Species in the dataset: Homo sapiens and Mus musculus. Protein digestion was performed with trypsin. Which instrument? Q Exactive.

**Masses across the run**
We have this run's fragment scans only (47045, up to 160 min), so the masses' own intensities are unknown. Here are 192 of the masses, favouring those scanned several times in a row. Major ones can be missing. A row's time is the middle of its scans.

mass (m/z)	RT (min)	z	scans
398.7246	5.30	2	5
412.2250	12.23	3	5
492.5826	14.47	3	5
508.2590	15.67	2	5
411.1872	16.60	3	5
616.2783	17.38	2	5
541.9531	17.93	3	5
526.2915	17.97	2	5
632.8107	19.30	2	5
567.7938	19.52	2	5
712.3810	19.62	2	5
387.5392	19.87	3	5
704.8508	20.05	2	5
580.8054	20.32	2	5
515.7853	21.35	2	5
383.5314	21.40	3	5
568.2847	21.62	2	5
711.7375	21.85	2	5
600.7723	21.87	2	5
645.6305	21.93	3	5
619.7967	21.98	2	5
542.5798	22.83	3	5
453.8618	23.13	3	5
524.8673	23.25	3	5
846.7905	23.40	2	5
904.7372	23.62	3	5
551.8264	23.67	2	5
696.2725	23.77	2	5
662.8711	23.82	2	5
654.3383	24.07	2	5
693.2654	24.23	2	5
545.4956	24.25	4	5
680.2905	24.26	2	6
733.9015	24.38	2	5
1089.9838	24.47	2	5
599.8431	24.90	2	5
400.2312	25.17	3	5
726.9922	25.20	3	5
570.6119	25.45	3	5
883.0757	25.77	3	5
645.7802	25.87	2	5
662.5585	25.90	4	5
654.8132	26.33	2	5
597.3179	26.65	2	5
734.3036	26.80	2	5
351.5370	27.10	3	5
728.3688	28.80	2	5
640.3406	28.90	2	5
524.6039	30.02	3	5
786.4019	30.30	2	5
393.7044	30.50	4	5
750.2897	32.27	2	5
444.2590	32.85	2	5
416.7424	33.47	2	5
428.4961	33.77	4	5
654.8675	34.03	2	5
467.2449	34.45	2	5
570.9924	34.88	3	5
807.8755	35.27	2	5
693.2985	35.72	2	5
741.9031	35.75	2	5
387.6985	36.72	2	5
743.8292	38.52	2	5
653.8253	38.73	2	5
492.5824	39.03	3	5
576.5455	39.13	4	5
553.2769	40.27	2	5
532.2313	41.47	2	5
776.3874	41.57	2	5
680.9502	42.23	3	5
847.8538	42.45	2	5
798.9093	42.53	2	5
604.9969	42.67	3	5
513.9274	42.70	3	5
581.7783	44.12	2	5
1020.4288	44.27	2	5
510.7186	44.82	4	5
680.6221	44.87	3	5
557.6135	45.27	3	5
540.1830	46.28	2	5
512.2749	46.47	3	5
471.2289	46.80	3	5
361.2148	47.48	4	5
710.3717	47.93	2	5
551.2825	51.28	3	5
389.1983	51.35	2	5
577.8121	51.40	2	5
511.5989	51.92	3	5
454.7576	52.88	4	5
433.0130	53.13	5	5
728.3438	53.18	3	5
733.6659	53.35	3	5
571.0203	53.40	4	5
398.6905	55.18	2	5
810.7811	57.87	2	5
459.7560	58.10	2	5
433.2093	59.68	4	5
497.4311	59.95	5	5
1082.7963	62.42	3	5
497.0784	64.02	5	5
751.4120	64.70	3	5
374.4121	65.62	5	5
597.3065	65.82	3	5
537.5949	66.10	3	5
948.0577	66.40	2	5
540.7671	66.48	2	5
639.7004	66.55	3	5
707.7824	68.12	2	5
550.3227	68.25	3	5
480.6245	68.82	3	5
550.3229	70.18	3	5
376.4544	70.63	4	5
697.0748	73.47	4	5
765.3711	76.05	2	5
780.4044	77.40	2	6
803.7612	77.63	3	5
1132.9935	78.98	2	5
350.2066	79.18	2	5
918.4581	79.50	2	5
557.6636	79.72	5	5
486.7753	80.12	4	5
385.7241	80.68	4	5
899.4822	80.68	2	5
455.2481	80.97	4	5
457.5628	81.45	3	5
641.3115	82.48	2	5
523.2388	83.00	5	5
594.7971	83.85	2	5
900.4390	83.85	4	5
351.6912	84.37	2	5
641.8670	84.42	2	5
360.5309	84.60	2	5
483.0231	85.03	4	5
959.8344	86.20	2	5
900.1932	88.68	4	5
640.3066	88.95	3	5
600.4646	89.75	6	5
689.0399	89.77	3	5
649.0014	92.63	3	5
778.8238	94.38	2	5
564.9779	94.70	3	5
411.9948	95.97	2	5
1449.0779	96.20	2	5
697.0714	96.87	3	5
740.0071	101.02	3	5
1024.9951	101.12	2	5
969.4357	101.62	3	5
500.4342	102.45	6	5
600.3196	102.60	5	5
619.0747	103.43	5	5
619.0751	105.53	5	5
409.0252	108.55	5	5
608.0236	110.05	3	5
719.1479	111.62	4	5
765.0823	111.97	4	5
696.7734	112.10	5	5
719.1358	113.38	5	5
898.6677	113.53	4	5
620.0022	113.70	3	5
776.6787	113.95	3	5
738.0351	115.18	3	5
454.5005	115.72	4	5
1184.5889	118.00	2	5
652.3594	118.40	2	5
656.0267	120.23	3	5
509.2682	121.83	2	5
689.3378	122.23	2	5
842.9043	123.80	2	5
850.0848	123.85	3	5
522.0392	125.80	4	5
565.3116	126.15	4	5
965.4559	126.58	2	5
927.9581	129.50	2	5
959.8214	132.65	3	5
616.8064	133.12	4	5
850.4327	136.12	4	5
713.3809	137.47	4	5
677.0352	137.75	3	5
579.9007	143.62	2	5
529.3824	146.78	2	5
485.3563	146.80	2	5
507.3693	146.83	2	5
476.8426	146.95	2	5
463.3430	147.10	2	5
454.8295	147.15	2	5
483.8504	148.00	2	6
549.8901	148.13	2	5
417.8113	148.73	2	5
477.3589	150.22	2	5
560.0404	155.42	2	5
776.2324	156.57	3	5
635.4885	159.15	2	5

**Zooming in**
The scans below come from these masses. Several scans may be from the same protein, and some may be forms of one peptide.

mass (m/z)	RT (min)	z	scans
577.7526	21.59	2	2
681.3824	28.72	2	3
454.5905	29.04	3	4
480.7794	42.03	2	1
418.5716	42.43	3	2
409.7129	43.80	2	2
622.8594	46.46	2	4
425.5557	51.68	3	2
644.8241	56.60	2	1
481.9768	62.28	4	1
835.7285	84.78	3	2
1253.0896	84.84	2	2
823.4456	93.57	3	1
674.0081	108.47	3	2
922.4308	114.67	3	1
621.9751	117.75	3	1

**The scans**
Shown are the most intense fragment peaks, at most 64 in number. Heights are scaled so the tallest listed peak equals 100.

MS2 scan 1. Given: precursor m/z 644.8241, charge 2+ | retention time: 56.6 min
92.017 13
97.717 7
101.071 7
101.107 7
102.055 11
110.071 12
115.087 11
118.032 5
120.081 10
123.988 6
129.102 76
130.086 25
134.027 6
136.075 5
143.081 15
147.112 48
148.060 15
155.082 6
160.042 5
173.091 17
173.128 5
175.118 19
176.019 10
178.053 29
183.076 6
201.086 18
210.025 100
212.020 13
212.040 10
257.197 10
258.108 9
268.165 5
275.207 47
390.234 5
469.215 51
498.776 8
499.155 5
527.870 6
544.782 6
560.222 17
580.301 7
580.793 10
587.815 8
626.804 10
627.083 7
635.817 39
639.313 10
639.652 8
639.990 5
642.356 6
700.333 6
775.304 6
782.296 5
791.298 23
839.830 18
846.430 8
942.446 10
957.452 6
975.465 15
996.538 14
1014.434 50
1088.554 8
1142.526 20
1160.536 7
Top candidate: EAIEGTYIDKK and a sodium ion in place of a proton (+21.982 Da), position not fixed by the fragments (prob. 90%)
Fragment matches: 147.112 -> y1 +K, 275.207 -> y2 +K, 390.234 -> y3 +D, 975.465 -> y8, 1088.554 -> y9 +I, 544.782 -> y9 2+, 580.301 -> y10 2+ +A, 201.086 -> b2 +EA, 1014.434 -> b9, 1142.526 -> b10 +K, 129.102 -> y1-H2O, 130.086 -> y1-NH3, 257.197 -> y2-H2O, 183.076 -> b2-H2O, 102.055 -> a1, 173.091 -> a2, 635.817 -> p-H2O 2+, 101.107 -> immonium K, 136.075 -> immonium Y

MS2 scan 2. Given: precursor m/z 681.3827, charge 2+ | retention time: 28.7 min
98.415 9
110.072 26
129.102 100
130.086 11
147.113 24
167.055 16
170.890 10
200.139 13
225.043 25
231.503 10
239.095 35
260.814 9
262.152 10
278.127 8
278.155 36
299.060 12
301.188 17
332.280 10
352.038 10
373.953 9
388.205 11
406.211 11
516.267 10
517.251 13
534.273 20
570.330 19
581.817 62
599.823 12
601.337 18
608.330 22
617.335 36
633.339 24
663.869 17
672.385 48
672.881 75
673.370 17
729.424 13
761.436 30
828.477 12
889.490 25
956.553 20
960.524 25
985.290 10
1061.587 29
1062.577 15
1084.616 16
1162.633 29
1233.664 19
Top candidate: KATTAQKVQQMK (prob. 99%)
Fragment matches: 147.113 -> y1 +K, 278.155 -> y2 +M, 406.211 -> y3 +Q, 534.273 -> y4 +Q, 633.339 -> y5 +V, 761.436 -> y6 +K, 889.490 -> y7 +Q, 960.524 -> y8 +A, 1061.587 -> y9 +T, 1162.633 -> y10 +T, 581.817 -> y10 2+, 1233.664 -> y11 +A, 617.335 -> y11 2+, 200.139 -> b2 +KA, 301.188 -> b3 +T, 601.337 -> b6 +TAQ, 729.424 -> b7 +K, 956.553 -> b9 +VQ, 1084.616 -> b10 +Q, 608.330 -> b11 2+ +M, 129.102 -> y1-H2O, 130.086 -> y1-NH3, 388.205 -> y3-H2O, 517.251 -> y4-NH3, 599.823 -> b11-NH3 2+, 672.385 -> p-H2O 2+, 672.881 -> p-NH3 2+

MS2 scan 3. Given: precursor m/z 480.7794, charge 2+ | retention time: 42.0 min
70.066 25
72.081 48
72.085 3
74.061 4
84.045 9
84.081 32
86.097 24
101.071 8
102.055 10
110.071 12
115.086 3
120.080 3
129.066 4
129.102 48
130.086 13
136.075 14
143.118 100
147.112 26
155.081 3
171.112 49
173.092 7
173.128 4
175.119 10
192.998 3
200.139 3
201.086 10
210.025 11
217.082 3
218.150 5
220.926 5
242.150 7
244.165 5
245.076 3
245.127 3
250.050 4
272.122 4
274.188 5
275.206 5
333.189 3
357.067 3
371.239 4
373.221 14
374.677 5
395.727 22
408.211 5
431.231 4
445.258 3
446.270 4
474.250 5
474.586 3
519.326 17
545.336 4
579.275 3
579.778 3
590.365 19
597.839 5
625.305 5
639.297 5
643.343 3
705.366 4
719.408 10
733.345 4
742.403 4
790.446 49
Top candidate: AVAEAPFKK (prob. 99%)
Fragment matches: 147.112 -> y1 +K, 275.206 -> y2 +K, 519.326 -> y4 +PF, 590.365 -> y5 +A, 719.408 -> y6 +E, 790.446 -> y7 +A, 395.727 -> y7 2+, 445.258 -> y8 2+ +V, 171.112 -> b2 +AV, 242.150 -> b3 +A, 129.102 -> y1-H2O, 130.086 -> y1-NH3, 143.118 -> a2, 173.092 -> internal AE-CO, 201.086 -> internal AE, 245.127 -> internal PF, 272.122 -> internal AEA, 373.221 -> internal PFK, 70.066 -> immonium P, 72.081 -> immonium V, 84.045 -> immonium E-H2O, 84.081 -> immonium K-NH3, 102.055 -> immonium E, 120.080 -> immonium F

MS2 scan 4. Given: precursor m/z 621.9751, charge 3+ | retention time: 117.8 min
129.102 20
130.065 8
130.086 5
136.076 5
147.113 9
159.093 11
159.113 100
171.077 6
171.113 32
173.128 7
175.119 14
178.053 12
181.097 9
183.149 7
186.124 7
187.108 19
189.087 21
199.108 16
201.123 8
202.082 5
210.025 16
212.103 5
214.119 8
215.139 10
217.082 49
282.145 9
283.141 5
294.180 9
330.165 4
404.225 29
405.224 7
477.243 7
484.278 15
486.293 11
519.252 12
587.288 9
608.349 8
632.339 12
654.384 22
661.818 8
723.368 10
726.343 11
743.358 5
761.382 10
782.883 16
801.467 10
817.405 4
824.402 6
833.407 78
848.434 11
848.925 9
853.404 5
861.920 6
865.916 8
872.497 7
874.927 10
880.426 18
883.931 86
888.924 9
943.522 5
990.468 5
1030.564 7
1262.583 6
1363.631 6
Top candidate: PTTIEREFEELDTQR (prob. 99%)
Fragment matches: 175.119 -> y1 +R, 404.225 -> y3 +TQ, 519.252 -> y4 +D, 632.339 -> y5 +L, 761.382 -> y6 +E, 661.818 -> y10 2+, 726.343 -> y11 2+ +E, 782.883 -> y12 2+ +I, 833.407 -> y13 2+ +T, 883.931 -> y14 2+ +T, 199.108 -> b2 +PT, 824.402 -> y13-H2O 2+, 874.927 -> y14-H2O 2+, 181.097 -> b2-H2O, 282.145 -> b3-H2O, 171.113 -> a2, 330.165 -> internal LDT

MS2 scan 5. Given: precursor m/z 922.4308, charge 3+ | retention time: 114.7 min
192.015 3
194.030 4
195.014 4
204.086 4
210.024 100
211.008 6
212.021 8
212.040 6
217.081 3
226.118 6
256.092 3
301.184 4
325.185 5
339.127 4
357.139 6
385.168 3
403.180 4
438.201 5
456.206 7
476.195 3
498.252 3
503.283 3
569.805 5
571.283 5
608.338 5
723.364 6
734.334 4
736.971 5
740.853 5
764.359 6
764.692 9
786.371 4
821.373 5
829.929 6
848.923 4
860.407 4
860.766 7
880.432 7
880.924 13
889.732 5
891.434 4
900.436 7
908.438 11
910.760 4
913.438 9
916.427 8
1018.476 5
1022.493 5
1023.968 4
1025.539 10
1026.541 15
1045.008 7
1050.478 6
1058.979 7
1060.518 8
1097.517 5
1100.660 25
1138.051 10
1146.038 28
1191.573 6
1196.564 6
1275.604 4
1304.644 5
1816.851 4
Top candidate: VN[Deamidated]GTTPC[Carbamidomethyl]AFPTHYEEALKDEEKAGV at M+1 (prob. 90%)
Fragment matches: 503.283 -> y5, 740.853 -> y13 2+, 908.438 -> y16 2+ +PTH, 1097.517 -> y19 2+ +C[Carbamidomethyl]AF, 1146.038 -> y20 2+ +P, 1196.564 -> y21 2+ +T, 1275.604 -> y23 2+ +GT, 571.283 -> b6, 456.206 -> b5-H2O, 916.427 -> p-NH3 3+

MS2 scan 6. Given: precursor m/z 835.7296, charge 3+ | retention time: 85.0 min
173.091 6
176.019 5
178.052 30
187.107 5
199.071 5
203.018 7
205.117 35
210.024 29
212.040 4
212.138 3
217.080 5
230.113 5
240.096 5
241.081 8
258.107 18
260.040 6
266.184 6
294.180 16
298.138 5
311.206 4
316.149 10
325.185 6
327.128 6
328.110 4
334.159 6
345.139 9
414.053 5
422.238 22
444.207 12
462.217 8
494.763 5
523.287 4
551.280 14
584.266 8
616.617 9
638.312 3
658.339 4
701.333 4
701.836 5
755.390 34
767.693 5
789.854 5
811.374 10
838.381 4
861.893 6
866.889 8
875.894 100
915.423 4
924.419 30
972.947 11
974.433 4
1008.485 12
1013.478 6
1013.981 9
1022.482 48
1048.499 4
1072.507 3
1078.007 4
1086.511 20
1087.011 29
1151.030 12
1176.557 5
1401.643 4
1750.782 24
Top candidate: ATGDETGAKVERADGYEPPVQESV (prob. 90%)
Fragment matches: 205.117 -> y2 +SV, 334.159 -> y3 +E, 462.217 -> y4 +Q, 658.339 -> y6 +PV, 755.390 -> y7 +P, 173.091 -> b2 +AT, 230.113 -> b3 +G, 345.139 -> b4 +D, 1401.643 -> b14, 701.333 -> b14 2+, 811.374 -> b16 2+ +GY, 1750.782 -> b17 +E, 875.894 -> b17 2+, 924.419 -> b18 2+ +P, 972.947 -> b19 2+ +P, 1022.482 -> b20 2+ +V, 1086.511 -> b21 2+ +Q, 1151.030 -> b22 2+ +E, 187.107 -> y2-H2O, 316.149 -> y3-H2O, 444.207 -> y4-H2O, 1072.507 -> y20-NH3 2+, 327.128 -> b4-H2O, 866.889 -> b17-H2O 2+, 915.423 -> b18-H2O 2+, 1013.478 -> b20-H2O 2+, 199.071 -> internal ES-H2O, 217.080 -> internal ES, 240.096 -> internal QE-H2O, 258.107 -> internal QE, 294.180 -> internal PPV, 325.185 -> internal PVQ, 422.238 -> internal PPVQ, 551.280 -> internal PPVQE, 638.312 -> internal PPVQES, 701.836 -> b14 2+ iso1, 1013.981 -> b20-H2O 2+ iso1, 1087.011 -> b21 2+ iso1

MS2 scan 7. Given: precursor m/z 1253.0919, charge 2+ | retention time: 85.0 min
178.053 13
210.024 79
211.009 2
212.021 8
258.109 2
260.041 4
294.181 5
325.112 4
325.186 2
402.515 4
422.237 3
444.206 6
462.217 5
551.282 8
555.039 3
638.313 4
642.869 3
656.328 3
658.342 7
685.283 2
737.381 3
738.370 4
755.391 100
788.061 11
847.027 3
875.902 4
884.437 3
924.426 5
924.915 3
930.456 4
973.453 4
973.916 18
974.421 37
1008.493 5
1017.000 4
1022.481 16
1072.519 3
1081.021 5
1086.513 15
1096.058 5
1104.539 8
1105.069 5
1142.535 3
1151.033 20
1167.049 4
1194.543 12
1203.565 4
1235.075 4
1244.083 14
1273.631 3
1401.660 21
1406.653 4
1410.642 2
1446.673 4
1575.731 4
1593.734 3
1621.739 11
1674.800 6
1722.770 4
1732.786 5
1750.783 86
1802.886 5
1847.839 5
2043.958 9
Same neutral mass as scan 6, at another charge and at about the same time. Shared peaks include that scan's b17 2+, b18 2+, b20 2+, b21 2+, b22 2+, y4, y6 and y7.
Top candidate: ATGDETGAKVERADGYEPPVQESV (prob. 99%)
Fragment matches: 462.217 -> y4, 658.342 -> y6 +PV, 755.391 -> y7 +P, 884.437 -> y8 +E, 1446.673 -> y13, 1575.731 -> y14 +E, 1674.800 -> y15 +V, 1802.886 -> y16 +K, 1081.021 -> y20 2+, 1167.049 -> y22 2+ +GD, 930.456 -> b10, 1401.660 -> b14, 1621.739 -> b16 +GY, 1750.783 -> b17 +E, 875.902 -> b17 2+, 1847.839 -> b18 +P, 924.426 -> b18 2+, 2043.958 -> b20 +PV, 1022.481 -> b20 2+, 1086.513 -> b21 2+ +Q, 1151.033 -> b22 2+ +E, 1194.543 -> b23 2+ +S, 444.206 -> y4-H2O, 737.381 -> y7-H2O, 738.370 -> y7-NH3, 1072.519 -> y20-NH3 2+, 685.283 -> b8-H2O, 1732.786 -> b17-H2O, 1142.535 -> b22-NH3 2+, 1244.083 -> p-H2O 2+, 258.109 -> internal QE, 294.181 -> internal PPV, 325.186 -> internal PVQ, 422.237 -> internal PPVQ, 551.282 -> internal PPVQE, 638.313 -> internal PPVQES

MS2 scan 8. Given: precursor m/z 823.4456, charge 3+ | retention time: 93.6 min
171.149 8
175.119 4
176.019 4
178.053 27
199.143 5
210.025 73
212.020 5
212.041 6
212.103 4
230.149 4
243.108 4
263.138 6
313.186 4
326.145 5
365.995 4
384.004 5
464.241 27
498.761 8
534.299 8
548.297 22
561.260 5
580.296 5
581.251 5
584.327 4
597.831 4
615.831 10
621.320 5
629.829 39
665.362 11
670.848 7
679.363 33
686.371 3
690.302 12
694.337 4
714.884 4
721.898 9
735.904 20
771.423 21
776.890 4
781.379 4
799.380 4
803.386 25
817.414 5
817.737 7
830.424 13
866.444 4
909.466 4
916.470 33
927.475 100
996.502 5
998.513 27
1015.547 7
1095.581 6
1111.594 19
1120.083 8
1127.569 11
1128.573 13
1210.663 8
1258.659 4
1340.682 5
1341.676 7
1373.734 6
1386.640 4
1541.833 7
Top candidate: no peptide assigned

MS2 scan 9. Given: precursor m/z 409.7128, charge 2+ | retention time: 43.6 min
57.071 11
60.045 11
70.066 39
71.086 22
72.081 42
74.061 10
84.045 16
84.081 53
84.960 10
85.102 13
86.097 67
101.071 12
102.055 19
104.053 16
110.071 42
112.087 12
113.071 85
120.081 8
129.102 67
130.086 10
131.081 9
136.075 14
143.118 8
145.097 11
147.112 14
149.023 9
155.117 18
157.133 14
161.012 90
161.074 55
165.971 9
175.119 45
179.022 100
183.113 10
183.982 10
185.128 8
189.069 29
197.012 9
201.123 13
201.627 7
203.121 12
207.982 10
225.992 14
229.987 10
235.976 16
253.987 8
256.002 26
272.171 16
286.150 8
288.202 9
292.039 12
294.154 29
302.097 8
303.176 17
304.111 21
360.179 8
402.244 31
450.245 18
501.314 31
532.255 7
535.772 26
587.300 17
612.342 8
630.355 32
Top candidate: GMEVVQR (prob. 99%)
Fragment matches: 175.119 -> y1 +R, 303.176 -> y2 +Q, 402.244 -> y3 +V, 501.314 -> y4 +V, 630.355 -> y5 +E, 189.069 -> b2 +GM, 286.150 -> y2-NH3, 612.342 -> y5-H2O, 161.074 -> a2, 72.081 -> immonium V, 84.045 -> immonium E-H2O, 101.071 -> immonium Q, 102.055 -> immonium E, 104.053 -> immonium M, 112.087 -> immonium R-NH3

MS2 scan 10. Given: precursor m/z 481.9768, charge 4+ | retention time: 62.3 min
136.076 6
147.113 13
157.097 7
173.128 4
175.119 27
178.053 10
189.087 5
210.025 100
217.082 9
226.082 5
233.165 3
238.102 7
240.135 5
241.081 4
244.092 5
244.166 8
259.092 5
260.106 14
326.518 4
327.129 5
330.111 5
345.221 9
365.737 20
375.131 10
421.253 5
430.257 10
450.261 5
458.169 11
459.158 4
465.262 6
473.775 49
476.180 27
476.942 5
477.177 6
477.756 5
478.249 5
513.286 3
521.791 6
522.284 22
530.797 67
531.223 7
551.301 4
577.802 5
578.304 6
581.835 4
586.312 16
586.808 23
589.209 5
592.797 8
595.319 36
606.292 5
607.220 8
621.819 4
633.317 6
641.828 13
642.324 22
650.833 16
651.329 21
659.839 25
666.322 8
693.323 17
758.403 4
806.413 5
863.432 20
Top candidate: MQDTMEENSESALRKR (prob. 99%)
Fragment matches: 175.119 -> y1 +R, 365.737 -> y6 2+, 430.257 -> y7 2+ +E, 473.775 -> y8 2+ +S, 530.797 -> y9 2+ +N, 595.319 -> y10 2+ +E, 659.839 -> y11 2+ +E, 260.106 -> b2 +MQ, 375.131 -> b3 +D, 476.180 -> b4 +T, 607.220 -> b5 +M, 421.253 -> y7-H2O 2+, 465.262 -> y8-NH3 2+, 521.791 -> y9-H2O 2+, 522.284 -> y9-NH3 2+, 586.312 -> y10-H2O 2+, 586.808 -> y10-NH3 2+, 650.833 -> y11-H2O 2+, 651.329 -> y11-NH3 2+, 458.169 -> b4-H2O, 459.158 -> b4-NH3, 589.209 -> b5-H2O, 189.087 -> internal DT-CO, 217.082 -> internal DT, 241.081 -> internal EE-H2O, 244.092 -> internal QD, 259.092 -> internal EE

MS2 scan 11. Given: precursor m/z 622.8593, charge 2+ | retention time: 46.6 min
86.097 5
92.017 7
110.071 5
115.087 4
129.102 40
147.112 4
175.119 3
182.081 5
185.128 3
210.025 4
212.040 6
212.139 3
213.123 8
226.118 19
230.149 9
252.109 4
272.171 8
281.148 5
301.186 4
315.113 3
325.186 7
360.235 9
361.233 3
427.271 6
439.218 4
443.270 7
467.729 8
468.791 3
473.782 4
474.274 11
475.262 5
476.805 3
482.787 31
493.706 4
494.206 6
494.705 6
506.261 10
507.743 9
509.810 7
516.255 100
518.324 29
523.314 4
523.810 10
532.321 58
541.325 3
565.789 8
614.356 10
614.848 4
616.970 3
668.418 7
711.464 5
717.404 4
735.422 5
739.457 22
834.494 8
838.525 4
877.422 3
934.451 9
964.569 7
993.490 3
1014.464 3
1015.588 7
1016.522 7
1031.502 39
Top candidate: KTPTALWSRGK (prob. 85%)
Fragment matches: 147.112 -> y1 +K, 360.235 -> y3 +RG, 1015.588 -> y9, 230.149 -> b2 +KT, 129.102 -> y1-H2O, 212.139 -> b2-H2O, 213.123 -> b2-NH3, 614.356 -> p-NH3 2+, 86.097 -> immonium L/I

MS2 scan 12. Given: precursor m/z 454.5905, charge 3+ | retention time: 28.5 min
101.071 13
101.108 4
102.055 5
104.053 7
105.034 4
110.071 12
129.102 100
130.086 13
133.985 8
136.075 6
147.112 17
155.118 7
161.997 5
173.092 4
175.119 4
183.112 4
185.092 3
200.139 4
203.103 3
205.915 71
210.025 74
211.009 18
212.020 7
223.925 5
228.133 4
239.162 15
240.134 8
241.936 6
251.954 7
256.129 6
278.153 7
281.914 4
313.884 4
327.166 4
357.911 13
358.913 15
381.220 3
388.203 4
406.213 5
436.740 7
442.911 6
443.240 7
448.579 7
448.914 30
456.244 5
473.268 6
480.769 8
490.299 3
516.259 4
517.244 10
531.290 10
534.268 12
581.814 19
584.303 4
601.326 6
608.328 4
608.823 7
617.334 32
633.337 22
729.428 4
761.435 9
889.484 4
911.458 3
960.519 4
Same neutral mass as scan 2, in a different charge state and at about the same time. Recurring here: scan 2's y3, y4, y5, y6, y7, y8, y10 2+ and y11 2+.
Top candidate: KATTAQKVQQMK (prob. 99%)
Fragment matches: 147.112 -> y1 +K, 278.153 -> y2 +M, 406.213 -> y3 +Q, 534.268 -> y4 +Q, 633.337 -> y5 +V, 761.435 -> y6 +K, 381.220 -> y6 2+, 889.484 -> y7 +Q, 960.519 -> y8 +A, 480.769 -> y8 2+, 531.290 -> y9 2+ +T, 581.814 -> y10 2+ +T, 617.334 -> y11 2+ +A, 200.139 -> b2 +KA, 473.268 -> b5 +TTA, 601.326 -> b6 +Q, 729.428 -> b7 +K, 608.328 -> b11 2+, 129.102 -> y1-H2O, 130.086 -> y1-NH3, 388.203 -> y3-H2O, 516.259 -> y4-H2O, 517.244 -> y4-NH3, 436.740 -> y7-NH3 2+, 608.823 -> y11-NH3 2+, 183.112 -> b2-NH3, 456.244 -> b5-NH3, 228.133 -> b5-H2O 2+, 584.303 -> b6-NH3, 101.108 -> a1, 448.914 -> p-NH3 3+, 101.071 -> immonium Q, 104.053 -> immonium M

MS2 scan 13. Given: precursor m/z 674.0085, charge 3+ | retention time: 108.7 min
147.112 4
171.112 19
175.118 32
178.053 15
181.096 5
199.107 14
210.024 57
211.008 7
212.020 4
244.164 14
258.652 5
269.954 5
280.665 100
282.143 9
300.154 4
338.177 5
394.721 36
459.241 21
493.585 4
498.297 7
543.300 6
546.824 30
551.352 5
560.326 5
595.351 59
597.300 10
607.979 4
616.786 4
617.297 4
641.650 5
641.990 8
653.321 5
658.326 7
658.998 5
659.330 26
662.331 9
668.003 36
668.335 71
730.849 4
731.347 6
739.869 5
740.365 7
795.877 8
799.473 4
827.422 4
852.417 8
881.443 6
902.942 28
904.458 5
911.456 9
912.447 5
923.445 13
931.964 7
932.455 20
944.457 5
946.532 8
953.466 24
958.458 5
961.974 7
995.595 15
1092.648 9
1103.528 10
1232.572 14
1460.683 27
Against scan 4, the neutral mass is about 156.10 Da heavier. Recurring here: that scan's b2 and y1. Moved by the same mass, divided by the ion's charge: scan 4's y3 to 560.326 (y4 here), y10 2+ to 739.869 (y11 2+ here), y13 2+ to 911.456 (y14 2+ here), y14 2+ to 961.974 (y15 2+ here).
Top candidate: PTTIEREFEELDTQRR (prob. 99%)
Fragment matches: 175.118 -> y1 +R, 560.326 -> y4 +TQR, 280.665 -> y4 2+, 338.177 -> y5 2+ +D, 394.721 -> y6 2+ +L, 459.241 -> y7 2+ +E, 597.300 -> y9 2+ +FE, 739.869 -> y11 2+ +RE, 911.456 -> y14 2+ +TIE, 961.974 -> y15 2+ +T, 641.650 -> y15 3+, 199.107 -> b2 +PT, 300.154 -> b3 +T, 827.422 -> b7, 1103.528 -> b9 +FE, 1232.572 -> b10 +E, 616.786 -> b10 2+, 1460.683 -> b12 +LD, 730.849 -> b12 2+, 923.445 -> b15 2+ +TQR, 543.300 -> y4-NH3, 658.326 -> y5-NH3, 731.347 -> y11-NH3 2+, 795.877 -> y12-NH3 2+, 852.417 -> y13-NH3 2+, 902.942 -> y14-NH3 2+, 953.466 -> y15-NH3 2+, 181.096 -> b2-H2O, 282.143 -> b3-H2O, 171.112 -> a2, 668.003 -> p-H2O 3+, 668.335 -> p-NH3 3+, 740.365 -> y11 2+ iso1

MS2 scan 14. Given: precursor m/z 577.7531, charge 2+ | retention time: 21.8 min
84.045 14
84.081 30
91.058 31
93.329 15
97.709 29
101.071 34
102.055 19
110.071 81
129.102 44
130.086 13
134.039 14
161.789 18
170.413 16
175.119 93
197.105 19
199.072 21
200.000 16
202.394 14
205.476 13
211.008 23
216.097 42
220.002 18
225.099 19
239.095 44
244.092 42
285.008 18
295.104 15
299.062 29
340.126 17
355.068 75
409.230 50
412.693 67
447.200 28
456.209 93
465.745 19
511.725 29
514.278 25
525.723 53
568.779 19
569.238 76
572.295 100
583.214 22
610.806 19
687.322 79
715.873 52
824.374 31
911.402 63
Top candidate: NESHDYPHR (prob. 99%)
Fragment matches: 175.119 -> y1 +R, 409.230 -> y3 +PH, 572.295 -> y4 +Y, 687.322 -> y5 +D, 824.374 -> y6 +H, 412.693 -> y6 2+, 911.402 -> y7 +S, 456.209 -> y7 2+, 244.092 -> b2 +NE, 583.214 -> b5 +SHD, 447.200 -> y7-H2O 2+, 511.725 -> y8-H2O 2+, 216.097 -> a2, 569.238 -> p-NH3 2+, 197.105 -> internal SH-CO, 225.099 -> internal SH, 340.126 -> internal SHD, 84.045 -> immonium E-H2O, 102.055 -> immonium E, 110.071 -> immonium H

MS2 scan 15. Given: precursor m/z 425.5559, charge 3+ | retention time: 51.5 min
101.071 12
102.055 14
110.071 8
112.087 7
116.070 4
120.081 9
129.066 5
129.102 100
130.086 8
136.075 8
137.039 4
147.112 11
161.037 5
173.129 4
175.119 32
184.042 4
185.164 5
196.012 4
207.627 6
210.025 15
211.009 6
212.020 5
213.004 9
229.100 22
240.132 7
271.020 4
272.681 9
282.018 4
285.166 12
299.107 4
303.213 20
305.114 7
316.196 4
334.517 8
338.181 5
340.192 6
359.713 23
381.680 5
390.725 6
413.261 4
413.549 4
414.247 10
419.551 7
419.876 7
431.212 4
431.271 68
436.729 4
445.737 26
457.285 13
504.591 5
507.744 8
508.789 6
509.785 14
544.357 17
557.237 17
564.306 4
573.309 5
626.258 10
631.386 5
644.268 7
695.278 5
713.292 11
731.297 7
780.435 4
Top candidate: C[Pyro-carbamidomethyl]IKGDSSIQKR (prob. 75%)
Fragment matches: 175.119 -> y1 +R, 303.213 -> y2 +K, 431.271 -> y3 +Q, 544.357 -> y4 +I, 272.681 -> y4 2+, 631.386 -> y5 +S, 316.196 -> y5 2+, 359.713 -> y6 2+ +S, 445.737 -> y8 2+ +GD, 509.785 -> y9 2+ +K, 340.192 -> y9 3+, 557.237 -> b5, 644.268 -> b6 +S, 731.297 -> b7 +S, 413.261 -> y3-H2O, 414.247 -> y3-NH3, 207.627 -> y3-NH3 2+, 436.729 -> y8-H2O 2+, 626.258 -> b6-H2O, 713.292 -> b7-H2O, 229.100 -> a2, 419.551 -> p-H2O 3+, 419.876 -> p-NH3 3+, 101.071 -> immonium Q, 112.087 -> immonium R-NH3

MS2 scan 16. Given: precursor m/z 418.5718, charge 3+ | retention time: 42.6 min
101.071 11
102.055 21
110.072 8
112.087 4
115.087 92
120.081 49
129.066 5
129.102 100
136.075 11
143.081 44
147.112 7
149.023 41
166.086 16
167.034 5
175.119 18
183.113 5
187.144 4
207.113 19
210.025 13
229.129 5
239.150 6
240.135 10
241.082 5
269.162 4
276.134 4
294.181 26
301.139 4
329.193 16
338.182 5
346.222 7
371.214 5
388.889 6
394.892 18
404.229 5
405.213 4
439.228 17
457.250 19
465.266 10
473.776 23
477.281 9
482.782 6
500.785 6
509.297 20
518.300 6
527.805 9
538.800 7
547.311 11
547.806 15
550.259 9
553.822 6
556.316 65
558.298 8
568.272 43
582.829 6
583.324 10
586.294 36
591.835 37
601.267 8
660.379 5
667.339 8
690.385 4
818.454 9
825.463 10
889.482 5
Top candidate: AAGTKKQFQKF (prob. 99%)
Fragment matches: 166.086 -> y1 +F, 294.181 -> y2 +K, 825.463 -> y6, 477.281 -> y7 2+ +K, 527.805 -> y8 2+ +T, 556.316 -> y9 2+ +G, 371.214 -> y9 3+, 591.835 -> y10 2+ +A, 394.892 -> y10 3+, 143.081 -> b2 +AA, 404.229 -> y3-H2O, 405.213 -> y3-NH3, 547.311 -> y9-H2O 2+, 547.806 -> y9-NH3 2+, 582.829 -> y10-H2O 2+, 583.324 -> y10-NH3 2+, 115.087 -> a2, 101.071 -> immonium Q, 120.081 -> immonium F

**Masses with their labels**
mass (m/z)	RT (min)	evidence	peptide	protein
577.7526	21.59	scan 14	NESHDYPHR	PTPN2
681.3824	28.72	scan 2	KATTAQKVQQMK	PTPN2
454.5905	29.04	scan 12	KATTAQKVQQMK	PTPN2
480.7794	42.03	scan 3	AVAEAPFKK	EME1
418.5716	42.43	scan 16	AAGTKKQFQKF	RPS11
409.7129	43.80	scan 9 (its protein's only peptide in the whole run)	GMEVVQR	PPWD1 (rests on one peptide)
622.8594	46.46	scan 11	KTPTALWSRGK	Garin5b
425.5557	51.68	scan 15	C[Pyro-carbamidomethyl]IKGDSSIQKR (uncertain)	PTPN2, if the peptide is right
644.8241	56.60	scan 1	EAIEGTYIDKK, carrying a sodium ion in place of a proton (+21.982 Da) at an undetermined site	RPS11
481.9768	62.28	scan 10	MQDTMEENSESALRKR	PTPN2
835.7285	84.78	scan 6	ATGDETGAKVERADGYEPPVQESV	RPS3A
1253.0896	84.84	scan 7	ATGDETGAKVERADGYEPPVQESV	RPS3A
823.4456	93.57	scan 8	not assigned	-
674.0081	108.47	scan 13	PTTIEREFEELDTQRR	PTPN2
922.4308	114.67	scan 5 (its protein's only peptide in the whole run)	VN[Deamidated]GTTPC[Carbamidomethyl]AFPTHYEEALKDEEKAGV at M+1	MAGEB2 (rests on one peptide)
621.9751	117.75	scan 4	PTTIEREFEELDTQR	PTPN2

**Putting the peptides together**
- Scans 1 and 16: 2 peptides of Small ribosomal subunit protein uS17 (RPS11, P62280). These scans cover residues 49-59 and 148-158 of its 158 residues.
- Scans 2, 4, 10, 12, 13 and 14: 5 peptides of Tyrosine-protein phosphatase non-receptor type 2 (PTPN2, P17706). These scans cover residues 2-17, 27-35, 337-352 and 358-369 of its 415 residues. Scan 15 may belong here too.